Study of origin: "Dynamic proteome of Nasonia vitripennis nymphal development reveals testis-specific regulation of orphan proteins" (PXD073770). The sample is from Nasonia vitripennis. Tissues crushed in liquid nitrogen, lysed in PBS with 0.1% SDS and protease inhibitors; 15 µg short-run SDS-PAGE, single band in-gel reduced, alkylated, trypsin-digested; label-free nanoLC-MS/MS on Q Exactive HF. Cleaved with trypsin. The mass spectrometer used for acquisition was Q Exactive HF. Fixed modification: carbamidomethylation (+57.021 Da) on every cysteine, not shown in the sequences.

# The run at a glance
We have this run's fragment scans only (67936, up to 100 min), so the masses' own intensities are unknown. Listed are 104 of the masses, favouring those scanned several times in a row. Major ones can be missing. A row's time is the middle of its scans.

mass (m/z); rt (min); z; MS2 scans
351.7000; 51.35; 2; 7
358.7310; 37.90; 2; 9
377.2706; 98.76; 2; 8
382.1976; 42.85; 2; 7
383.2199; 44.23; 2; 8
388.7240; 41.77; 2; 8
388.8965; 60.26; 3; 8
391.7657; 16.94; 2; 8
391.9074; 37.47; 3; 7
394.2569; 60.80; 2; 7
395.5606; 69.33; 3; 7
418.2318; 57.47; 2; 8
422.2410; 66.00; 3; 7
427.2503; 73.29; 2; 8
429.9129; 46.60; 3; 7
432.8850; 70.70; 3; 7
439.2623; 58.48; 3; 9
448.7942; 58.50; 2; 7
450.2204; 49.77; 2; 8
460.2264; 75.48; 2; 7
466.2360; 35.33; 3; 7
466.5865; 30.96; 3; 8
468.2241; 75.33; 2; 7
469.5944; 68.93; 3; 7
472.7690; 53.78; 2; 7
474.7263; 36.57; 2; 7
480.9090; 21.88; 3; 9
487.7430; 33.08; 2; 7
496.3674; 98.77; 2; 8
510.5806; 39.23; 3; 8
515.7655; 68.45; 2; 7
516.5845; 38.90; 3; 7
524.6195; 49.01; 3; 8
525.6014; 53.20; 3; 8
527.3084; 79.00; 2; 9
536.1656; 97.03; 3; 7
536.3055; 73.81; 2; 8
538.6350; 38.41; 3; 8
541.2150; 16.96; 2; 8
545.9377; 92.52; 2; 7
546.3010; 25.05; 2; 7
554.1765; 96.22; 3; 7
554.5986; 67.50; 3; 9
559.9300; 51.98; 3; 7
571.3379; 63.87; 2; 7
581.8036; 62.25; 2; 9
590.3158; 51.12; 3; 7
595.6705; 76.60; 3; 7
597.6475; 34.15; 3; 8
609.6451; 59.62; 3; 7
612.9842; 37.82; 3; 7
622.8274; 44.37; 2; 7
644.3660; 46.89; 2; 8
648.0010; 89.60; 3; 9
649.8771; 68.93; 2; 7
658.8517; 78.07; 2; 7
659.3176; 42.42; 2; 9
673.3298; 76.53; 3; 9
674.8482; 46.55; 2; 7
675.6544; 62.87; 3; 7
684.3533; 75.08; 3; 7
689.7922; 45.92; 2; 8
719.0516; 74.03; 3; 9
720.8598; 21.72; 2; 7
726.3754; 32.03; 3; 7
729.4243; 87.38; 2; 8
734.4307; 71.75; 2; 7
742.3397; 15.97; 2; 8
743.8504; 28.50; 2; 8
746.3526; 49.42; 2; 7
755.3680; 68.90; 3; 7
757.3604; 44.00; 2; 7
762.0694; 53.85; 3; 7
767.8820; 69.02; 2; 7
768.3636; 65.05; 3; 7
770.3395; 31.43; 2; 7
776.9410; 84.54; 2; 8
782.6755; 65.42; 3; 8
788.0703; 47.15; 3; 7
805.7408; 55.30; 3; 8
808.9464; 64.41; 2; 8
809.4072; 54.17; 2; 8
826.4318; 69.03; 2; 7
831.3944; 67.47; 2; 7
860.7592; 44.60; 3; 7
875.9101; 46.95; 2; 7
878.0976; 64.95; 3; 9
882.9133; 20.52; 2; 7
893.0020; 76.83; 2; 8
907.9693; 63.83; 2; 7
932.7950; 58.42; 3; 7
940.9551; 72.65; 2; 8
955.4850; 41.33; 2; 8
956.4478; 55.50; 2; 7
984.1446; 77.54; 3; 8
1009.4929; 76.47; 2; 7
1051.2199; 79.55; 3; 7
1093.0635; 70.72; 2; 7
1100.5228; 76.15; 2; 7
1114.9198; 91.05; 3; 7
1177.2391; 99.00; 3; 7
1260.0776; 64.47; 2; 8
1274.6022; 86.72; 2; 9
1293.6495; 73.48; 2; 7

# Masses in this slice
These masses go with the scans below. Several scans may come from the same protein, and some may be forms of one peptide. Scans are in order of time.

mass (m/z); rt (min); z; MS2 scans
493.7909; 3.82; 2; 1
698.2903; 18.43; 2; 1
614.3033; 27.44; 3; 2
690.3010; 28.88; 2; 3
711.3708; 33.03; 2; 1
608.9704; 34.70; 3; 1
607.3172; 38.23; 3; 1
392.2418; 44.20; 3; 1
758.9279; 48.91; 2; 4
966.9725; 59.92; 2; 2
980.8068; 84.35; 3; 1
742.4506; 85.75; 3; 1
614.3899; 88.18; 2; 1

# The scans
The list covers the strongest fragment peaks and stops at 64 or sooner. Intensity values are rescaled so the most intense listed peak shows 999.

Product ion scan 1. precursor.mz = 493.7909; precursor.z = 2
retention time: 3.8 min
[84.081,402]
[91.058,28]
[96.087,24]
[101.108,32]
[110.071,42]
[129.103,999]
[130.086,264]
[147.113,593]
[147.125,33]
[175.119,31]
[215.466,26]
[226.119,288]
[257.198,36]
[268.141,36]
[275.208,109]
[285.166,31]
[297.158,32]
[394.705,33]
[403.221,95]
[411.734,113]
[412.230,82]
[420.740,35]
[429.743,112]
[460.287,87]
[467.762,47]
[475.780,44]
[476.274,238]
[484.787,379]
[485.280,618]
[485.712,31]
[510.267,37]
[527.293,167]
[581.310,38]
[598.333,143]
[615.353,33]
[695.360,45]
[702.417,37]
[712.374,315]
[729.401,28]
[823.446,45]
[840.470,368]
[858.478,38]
Ion assignments:
84.081,imm(K-NH3)
101.108,imm(K)
129.103,y1-H2O
130.086,y1-NH3
147.113,y1
257.198,y2-H2O
268.141,b2-NH3
275.208,y2
285.166,b2
411.734,b7-H2O 2+
412.230,b7-NH3 2+
420.740,b7 2+
460.287,y4
484.787,precursor-H2O 2+
485.280,precursor-NH3 2+
510.267,b4-NH3
527.293,b4
581.310,b5-NH3
598.333,b5
702.417,y6
712.374,b6
823.446,b7-NH3
840.470,b7
Match: QRLEANKK [near certain]
From: Coatomer subunit delta (A0A7M7G9J5)

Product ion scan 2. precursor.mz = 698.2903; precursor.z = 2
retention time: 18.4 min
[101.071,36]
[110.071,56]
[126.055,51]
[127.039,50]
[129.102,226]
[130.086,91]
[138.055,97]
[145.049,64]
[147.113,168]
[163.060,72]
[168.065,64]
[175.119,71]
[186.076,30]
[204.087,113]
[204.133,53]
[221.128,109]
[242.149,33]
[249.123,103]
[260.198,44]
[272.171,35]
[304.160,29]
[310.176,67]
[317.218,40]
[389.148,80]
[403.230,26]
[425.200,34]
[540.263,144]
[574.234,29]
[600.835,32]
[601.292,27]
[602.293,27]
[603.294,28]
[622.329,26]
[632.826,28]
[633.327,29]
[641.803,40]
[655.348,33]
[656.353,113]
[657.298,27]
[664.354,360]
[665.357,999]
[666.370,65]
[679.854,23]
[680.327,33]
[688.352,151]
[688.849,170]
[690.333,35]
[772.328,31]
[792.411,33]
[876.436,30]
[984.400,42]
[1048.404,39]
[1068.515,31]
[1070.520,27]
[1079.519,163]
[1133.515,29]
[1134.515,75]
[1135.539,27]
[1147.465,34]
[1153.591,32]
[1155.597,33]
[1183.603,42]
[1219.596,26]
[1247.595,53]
Ion assignments:
110.071,imm(H)
175.119,y1
221.128,a2
249.123,b2
304.160,y2
574.234,y9 2+
657.298,y5
772.328,y6
984.400,y8-CH4SO
1048.404,y8
1147.465,y9
Match: TFVEM[Oxidation]DSHEER [very likely]
From: Coatomer subunit delta (A0A7M7G9J5)

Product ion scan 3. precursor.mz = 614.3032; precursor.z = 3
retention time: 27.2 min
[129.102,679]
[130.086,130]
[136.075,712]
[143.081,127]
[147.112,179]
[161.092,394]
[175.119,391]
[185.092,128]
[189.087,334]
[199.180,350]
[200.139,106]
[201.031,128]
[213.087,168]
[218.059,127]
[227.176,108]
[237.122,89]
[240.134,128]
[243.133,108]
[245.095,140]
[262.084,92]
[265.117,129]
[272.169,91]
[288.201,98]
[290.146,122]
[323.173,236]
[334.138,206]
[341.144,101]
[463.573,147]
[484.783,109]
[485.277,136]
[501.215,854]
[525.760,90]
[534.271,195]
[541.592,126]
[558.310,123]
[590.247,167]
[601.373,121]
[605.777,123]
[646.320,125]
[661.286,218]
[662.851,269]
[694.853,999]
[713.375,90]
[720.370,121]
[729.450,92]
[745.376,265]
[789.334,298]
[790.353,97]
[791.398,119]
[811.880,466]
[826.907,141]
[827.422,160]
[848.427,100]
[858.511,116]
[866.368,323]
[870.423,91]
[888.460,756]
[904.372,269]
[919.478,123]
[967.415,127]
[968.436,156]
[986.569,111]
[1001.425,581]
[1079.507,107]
Ion assignments:
129.102,y1-H2O
130.086,y1-NH3
136.075,imm(Y)
147.112,y1
161.092,a2
189.087,b2
334.138,b3-H2O
534.271,y6
646.320,y13 2+
662.851,y14-CH4SO 2+
694.853,y14 2+
713.375,y15-CH4SO 2+
720.370,y8
745.376,y15 2+
791.398,y9
826.907,y16 2+
870.423,y17 2+
888.460,y10
Match: TSYTPM[Oxidation]QKPASVGAGAMK [near certain]
From: Coatomer subunit delta (A0A7M7G9J5)
Likely interfering peptide: IIPDGAAANDDR (2+, m/z 614.30): y1 175.119, b2 227.176, y2 290.146, y5 590.247, y6 661.286, y9 904.372, y10 1001.425

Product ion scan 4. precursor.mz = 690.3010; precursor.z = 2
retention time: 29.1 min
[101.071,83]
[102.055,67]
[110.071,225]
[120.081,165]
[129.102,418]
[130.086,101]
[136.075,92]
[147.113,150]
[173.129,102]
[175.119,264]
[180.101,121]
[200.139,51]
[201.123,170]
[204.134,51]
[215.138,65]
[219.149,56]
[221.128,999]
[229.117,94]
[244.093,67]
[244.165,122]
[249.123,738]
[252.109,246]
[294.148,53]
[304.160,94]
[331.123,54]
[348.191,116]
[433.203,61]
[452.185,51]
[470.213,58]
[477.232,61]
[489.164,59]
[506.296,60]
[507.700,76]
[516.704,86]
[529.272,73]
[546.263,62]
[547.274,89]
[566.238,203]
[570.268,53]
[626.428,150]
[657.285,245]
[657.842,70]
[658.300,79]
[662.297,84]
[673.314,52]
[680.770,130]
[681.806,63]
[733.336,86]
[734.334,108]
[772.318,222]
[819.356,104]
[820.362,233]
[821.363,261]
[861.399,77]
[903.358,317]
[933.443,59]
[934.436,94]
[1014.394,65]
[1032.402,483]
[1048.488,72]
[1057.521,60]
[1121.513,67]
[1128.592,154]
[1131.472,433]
Compared with scan 2, the neutral mass is about 15.98 Da lighter. Recurring here: that scan's b2, y1, y2 and y6. Shifted by that mass, divided by the ion's charge: scan 2's y8 to 1032.402, y9 to 1131.472, y9 2+ to 566.238.
Ion assignments:
102.055,imm(E)
110.071,imm(H)
120.081,imm(F)
175.119,y1
201.123,internal VE-CO
221.128,a2
229.117,internal VE
249.123,b2
304.160,y2
348.191,b3
433.203,y3
452.185,y7 2+
477.232,b4
507.700,y8-H2O 2+
516.704,y8 2+
566.238,y9 2+
570.268,y4
772.318,y6
903.358,y7
1014.394,y8-H2O
1032.402,y8
1131.472,y9
Match: TFVEMDSHEER [near certain]
From: Coatomer subunit delta (A0A7M7G9J5)

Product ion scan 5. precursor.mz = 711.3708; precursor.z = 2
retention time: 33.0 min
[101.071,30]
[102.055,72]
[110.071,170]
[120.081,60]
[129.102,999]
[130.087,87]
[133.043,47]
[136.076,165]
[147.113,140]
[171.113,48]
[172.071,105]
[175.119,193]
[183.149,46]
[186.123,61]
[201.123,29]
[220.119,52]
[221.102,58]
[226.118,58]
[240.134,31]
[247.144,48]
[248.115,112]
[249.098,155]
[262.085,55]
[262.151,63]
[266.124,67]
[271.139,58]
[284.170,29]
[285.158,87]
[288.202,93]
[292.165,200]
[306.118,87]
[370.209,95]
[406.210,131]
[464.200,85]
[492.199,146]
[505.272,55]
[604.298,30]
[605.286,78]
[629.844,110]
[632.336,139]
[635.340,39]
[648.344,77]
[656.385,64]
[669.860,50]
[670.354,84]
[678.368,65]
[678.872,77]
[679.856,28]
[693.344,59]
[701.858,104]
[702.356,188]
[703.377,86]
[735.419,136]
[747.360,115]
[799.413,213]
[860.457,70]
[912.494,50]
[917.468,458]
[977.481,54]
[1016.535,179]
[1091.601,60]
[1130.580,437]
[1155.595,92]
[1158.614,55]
Ion assignments:
101.071,imm(Q)
102.055,imm(E)
136.076,imm(Y)
175.119,y1
271.139,internal NVG
288.202,y2
292.165,b2
406.210,b3
505.272,b4
629.844,y11 2+
632.336,y5
702.356,precursor-H2O 2+
747.360,y6
860.457,y7
917.468,y8
1016.535,y9
1130.580,y10
Match: YKNVGLDSQELR [near certain]
From: Importin subunit alpha (100115840, A0A7M7G5U8)

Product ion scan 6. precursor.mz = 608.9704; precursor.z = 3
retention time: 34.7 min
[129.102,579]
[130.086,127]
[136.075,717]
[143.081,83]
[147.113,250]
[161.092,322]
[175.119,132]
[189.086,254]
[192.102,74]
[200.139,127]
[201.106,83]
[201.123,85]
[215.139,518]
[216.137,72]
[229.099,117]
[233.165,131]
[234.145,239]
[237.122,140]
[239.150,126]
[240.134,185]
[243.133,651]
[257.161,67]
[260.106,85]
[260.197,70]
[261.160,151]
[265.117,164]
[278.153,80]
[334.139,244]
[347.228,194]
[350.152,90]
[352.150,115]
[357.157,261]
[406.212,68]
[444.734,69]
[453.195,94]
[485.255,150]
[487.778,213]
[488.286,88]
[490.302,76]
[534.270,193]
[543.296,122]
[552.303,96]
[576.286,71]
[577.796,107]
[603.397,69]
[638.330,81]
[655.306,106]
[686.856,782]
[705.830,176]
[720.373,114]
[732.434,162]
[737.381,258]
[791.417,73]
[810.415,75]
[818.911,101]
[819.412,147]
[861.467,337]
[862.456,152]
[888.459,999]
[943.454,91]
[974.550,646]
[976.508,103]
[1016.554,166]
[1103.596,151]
Relative to scan 3, this peptide measures about 16.00 Da lighter. The peaks in common include that scan's b2, y1, y6, y8 and y10. Shifted by that mass, divided by the ion's charge: that scan's y13 2+ to 638.330, y14 2+ to 686.856, y15 2+ to 737.381, y16 2+ to 818.911.
Ion assignments:
129.102,y1-H2O
130.086,y1-NH3
136.075,imm(Y)
147.113,y1
161.092,a2
189.086,b2
201.106,internal PM-CO
229.099,internal PM
237.122,internal YT-CO
257.161,internal QK
260.106,internal MQ
265.117,internal YT
278.153,y2
334.139,b3-H2O
352.150,b3
357.157,internal PMQ
406.212,y4
444.734,y10 2+
453.195,b4
485.255,internal PMQK
534.270,y6
638.330,y13 2+
686.856,y14 2+
720.373,y8
737.381,y15 2+
818.911,y16 2+
819.412,y16 2+ isotope
888.459,y10
1016.554,y11
Match: TSYTPMQKPASVGAGAMK [near certain]
From: Coatomer subunit delta (A0A7M7G9J5)

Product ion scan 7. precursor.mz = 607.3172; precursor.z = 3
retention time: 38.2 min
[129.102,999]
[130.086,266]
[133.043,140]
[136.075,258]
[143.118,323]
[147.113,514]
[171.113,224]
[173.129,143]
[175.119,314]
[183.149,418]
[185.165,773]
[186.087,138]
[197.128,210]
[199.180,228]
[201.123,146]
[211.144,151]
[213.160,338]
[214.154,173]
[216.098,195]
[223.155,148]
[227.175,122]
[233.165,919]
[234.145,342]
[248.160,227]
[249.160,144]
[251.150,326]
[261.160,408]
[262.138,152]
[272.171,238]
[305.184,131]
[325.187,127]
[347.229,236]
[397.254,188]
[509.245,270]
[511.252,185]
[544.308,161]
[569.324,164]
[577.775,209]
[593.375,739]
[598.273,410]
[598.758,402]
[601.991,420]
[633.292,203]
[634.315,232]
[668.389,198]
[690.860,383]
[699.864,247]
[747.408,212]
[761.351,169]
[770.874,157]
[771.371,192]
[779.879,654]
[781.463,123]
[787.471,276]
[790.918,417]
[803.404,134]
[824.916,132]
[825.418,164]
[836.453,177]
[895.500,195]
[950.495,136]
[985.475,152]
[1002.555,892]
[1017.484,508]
Ion assignments:
129.102,y1-H2O
130.086,y1-NH3
143.118,a2
147.113,y1
171.113,b2
397.254,y3
593.375,y5
771.371,b15-H2O 2+
824.916,y15 2+
825.418,y15 2+ isotope
836.453,y7
950.495,y8
Match: VAPINADSTNNEPVHLK via the M+1 peak [very likely]
From: Coatomer subunit delta (A0A7M7G9J5)

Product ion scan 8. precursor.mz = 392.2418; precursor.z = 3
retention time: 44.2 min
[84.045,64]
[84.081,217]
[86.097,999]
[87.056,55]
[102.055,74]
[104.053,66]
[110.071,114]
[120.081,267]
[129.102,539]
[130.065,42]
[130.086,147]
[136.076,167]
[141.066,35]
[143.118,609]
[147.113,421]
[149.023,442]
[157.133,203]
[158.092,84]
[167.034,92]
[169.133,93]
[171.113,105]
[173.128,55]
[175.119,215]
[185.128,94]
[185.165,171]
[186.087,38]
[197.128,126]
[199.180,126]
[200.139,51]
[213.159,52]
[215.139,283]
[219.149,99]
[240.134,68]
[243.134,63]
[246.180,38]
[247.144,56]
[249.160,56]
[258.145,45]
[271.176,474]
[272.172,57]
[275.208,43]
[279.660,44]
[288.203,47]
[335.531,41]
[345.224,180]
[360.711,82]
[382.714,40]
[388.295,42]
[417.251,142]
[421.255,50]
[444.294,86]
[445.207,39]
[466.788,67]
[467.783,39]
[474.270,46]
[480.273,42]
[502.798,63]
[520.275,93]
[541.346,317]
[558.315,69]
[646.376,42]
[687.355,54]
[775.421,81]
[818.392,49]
Ion assignments: -
Match: no reliable match

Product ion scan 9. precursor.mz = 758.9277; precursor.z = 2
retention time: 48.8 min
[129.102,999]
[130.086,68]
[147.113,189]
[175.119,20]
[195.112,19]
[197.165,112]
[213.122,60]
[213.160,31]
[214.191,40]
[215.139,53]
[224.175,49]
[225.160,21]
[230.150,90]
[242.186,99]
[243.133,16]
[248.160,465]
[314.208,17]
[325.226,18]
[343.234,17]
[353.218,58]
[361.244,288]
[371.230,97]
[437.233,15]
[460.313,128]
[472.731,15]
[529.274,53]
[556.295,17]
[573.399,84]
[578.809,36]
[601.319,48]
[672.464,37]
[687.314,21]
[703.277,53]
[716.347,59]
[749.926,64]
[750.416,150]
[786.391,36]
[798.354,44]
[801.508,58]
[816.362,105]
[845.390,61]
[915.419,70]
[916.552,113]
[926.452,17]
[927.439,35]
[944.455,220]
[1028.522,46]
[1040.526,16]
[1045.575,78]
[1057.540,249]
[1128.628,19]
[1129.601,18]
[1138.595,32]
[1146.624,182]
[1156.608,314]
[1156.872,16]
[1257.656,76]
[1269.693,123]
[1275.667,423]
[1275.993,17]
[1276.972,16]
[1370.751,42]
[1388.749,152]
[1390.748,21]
Ion assignments: -
Match: unknown

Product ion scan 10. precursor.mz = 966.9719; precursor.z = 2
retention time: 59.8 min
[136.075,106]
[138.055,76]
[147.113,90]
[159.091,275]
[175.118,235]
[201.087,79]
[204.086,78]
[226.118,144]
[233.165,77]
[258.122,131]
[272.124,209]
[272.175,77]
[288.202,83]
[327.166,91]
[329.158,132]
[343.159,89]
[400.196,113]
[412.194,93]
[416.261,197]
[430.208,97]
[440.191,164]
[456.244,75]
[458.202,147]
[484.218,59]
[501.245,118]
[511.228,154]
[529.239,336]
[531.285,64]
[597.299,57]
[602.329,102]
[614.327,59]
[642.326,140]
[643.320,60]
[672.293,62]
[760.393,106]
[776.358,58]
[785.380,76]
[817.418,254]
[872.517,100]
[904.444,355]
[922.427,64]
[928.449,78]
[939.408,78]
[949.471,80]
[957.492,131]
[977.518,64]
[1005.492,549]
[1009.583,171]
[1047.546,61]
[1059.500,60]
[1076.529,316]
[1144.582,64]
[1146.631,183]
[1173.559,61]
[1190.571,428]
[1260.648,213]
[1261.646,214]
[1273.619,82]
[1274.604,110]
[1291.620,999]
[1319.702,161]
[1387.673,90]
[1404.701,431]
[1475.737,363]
Ion assignments:
159.091,imm(W)
175.118,y1
201.087,b2
258.122,internal AW
272.124,b3
288.202,y2
329.158,internal AAW
400.196,internal AAWA
416.261,y3
430.208,a4
440.191,b4-H2O
458.202,b4
501.245,a5
511.228,b5-H2O
529.239,b5
531.285,y4
602.329,y5
614.327,a6
642.326,b6
760.393,y7
817.418,y8
904.444,y9
928.449,b9
1005.492,y10
1059.500,y11-NH3
1076.529,y11
1173.559,b12
1190.571,y12
1273.619,y13-H2O
1274.604,y13-NH3
1291.620,y13
1387.673,y14-NH3
1404.701,y14
1475.737,y15
Match: EAAWAITNATSGGTADQIR [near certain]
From: Importin subunit alpha (100115840, A0A7M7G5U8)

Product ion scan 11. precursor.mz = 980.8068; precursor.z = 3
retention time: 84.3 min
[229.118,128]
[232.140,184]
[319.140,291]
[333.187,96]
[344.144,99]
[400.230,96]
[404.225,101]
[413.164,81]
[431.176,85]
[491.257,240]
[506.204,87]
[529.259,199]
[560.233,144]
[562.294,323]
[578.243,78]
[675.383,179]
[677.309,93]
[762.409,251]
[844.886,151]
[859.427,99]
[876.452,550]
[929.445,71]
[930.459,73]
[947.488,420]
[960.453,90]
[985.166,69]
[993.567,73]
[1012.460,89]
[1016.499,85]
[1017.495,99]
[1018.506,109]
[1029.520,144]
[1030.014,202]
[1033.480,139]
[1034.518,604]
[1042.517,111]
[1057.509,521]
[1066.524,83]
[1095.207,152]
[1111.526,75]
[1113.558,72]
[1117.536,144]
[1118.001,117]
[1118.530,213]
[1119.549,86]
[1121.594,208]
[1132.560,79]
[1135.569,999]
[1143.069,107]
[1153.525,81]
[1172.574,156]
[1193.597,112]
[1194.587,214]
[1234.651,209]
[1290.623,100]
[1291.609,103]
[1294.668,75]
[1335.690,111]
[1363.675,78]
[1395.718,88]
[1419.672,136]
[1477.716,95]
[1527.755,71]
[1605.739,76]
Ion assignments:
229.118,b2
333.187,y3
344.144,b3
404.225,y4
413.164,b4-H2O
431.176,b4
491.257,y5
560.233,b5-H2O
562.294,y6
578.243,b5
675.383,y7
677.309,b6
762.409,y8
844.886,b15-H2O 2+
859.427,y9-NH3
876.452,y9
930.459,y10-NH3
947.488,y10
1016.499,y11-H2O
1017.495,y11-NH3
1018.506,y11-NH3 isotope
1033.480,b9
1034.518,y11
1066.524,y21-NH3 2+
1118.530,y12-NH3
1132.560,y22 2+
1135.569,y12
1234.651,y13
1290.623,b11
1335.690,y14
1419.672,b12
1605.739,b14
Match: DIDSFVDQLKEEGETVTSANSLASAGTR [near certain]
From: Coatomer subunit delta (A0A7M7G9J5)

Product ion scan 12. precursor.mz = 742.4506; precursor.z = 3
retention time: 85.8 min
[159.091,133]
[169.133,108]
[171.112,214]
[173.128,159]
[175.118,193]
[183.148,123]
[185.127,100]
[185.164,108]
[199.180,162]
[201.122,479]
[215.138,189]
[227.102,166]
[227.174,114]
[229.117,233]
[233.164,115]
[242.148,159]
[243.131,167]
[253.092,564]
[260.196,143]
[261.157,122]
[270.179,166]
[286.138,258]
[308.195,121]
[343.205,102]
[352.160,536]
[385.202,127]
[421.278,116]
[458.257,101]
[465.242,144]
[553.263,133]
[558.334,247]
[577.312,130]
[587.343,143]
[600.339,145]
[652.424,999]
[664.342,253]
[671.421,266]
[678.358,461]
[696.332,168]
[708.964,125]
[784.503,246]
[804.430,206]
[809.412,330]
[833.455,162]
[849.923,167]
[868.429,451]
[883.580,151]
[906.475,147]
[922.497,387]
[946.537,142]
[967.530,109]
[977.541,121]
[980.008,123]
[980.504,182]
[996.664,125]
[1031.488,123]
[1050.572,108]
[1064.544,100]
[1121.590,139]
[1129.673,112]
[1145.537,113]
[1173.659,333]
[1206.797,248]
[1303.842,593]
Ion assignments:
171.112,internal GI
173.128,internal LS-CO
175.118,y1
199.180,internal IL-CO
201.122,internal LS
227.174,internal IL
253.092,b2
308.195,internal LPP
343.205,y3
352.160,b3
421.278,internal ILPP
465.242,b4
558.334,y5
652.424,y12 2+
671.421,y6
696.332,b7
708.964,y13 2+
784.503,y7
809.412,b8
883.580,y8
922.497,b9
996.664,y9
1206.797,y11
1303.842,y12
Match: DHVLSSGILPPLLVLLSKPAR [near certain]
From: Importin subunit alpha (100115840, A0A7M7G5U8)

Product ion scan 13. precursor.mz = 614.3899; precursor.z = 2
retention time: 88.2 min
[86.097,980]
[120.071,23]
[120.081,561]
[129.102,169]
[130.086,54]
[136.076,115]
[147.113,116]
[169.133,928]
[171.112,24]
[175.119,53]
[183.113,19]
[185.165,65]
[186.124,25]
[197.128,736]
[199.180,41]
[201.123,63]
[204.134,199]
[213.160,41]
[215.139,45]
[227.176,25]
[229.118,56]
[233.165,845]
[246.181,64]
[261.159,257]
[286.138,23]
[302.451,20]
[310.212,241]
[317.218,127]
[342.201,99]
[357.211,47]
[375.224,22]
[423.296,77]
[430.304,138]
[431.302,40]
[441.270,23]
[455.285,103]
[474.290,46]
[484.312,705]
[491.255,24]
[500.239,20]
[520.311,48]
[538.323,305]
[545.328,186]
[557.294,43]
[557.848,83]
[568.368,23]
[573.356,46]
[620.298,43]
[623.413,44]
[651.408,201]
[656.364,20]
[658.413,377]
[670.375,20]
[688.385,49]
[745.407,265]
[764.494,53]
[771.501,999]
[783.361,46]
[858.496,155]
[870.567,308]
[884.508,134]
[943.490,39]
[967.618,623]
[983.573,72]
Ion assignments:
86.097,imm(L/I)
120.081,imm(F)
129.102,y1-H2O
130.086,y1-NH3
147.113,y1
169.133,internal PV-CO
171.112,internal LG
185.165,internal VI-CO
186.124,y2-H2O
197.128,internal PV
199.180,internal II-CO
201.123,internal ID-CO
204.134,y2
213.160,internal VI
227.176,internal II
229.118,internal ID
233.165,a2
261.159,b2
310.212,internal PVI
317.218,y3
342.201,internal IID
423.296,internal PVII
430.304,y4
441.270,internal VIID
455.285,internal IIDI
484.312,y9 2+
538.323,internal PVIID
545.328,y5
557.848,y10 2+
651.408,internal PVIIDI
658.413,y6
771.501,y7
870.567,y8
967.618,y9
Match: IFPVIIDILGK [near certain]
From: Importin subunit alpha (100115840, A0A7M7G5U8)
Likely interfering peptide: LTLKAEDLVLGDVVEVK (3+, m/z 614.36): b2 215.139, y2 246.181, y3 375.224, y4 474.290, y6 688.385, y7 745.407, y8 858.496, b8 884.508, b9 983.573

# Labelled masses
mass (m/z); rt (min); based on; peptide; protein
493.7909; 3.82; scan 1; QRLEANKK; Coatomer subunit delta (A0A7M7G9J5)
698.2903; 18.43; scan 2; TFVEM[Oxidation]DSHEER; Coatomer subunit delta (A0A7M7G9J5)
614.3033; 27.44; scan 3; TSYTPM[Oxidation]QKPASVGAGAMK; Coatomer subunit delta (A0A7M7G9J5)
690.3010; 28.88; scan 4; TFVEMDSHEER; Coatomer subunit delta (A0A7M7G9J5)
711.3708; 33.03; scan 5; YKNVGLDSQELR; Importin subunit alpha (A0A7M7G5U8)
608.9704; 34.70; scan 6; TSYTPMQKPASVGAGAMK; Coatomer subunit delta (A0A7M7G9J5)
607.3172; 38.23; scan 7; VAPINADSTNNEPVHLK via the M+1 peak; Coatomer subunit delta (A0A7M7G9J5)
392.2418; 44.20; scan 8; unknown; -
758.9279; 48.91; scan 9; unknown; -
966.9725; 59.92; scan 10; EAAWAITNATSGGTADQIR; Importin subunit alpha (A0A7M7G5U8)
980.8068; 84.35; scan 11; DIDSFVDQLKEEGETVTSANSLASAGTR; Coatomer subunit delta (A0A7M7G9J5)
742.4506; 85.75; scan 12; DHVLSSGILPPLLVLLSKPAR; Importin subunit alpha (A0A7M7G5U8)
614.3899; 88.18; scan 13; IFPVIIDILGK; Importin subunit alpha (A0A7M7G5U8)

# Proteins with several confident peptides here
- Scans 1, 2, 3, 4, 6, 7 and 11: 5 peptides of Coatomer subunit delta (A0A7M7G9J5). These scans cover residues 132-142, 169-176, 214-231 and 238-282 of its 517 residues.
- Scans 5, 10, 12 and 13: 4 peptides of Importin subunit alpha (100115840, A0A7M7G5U8). These scans cover residues 11-22, 196-216, 372-382 and 390-408 of its 531 residues.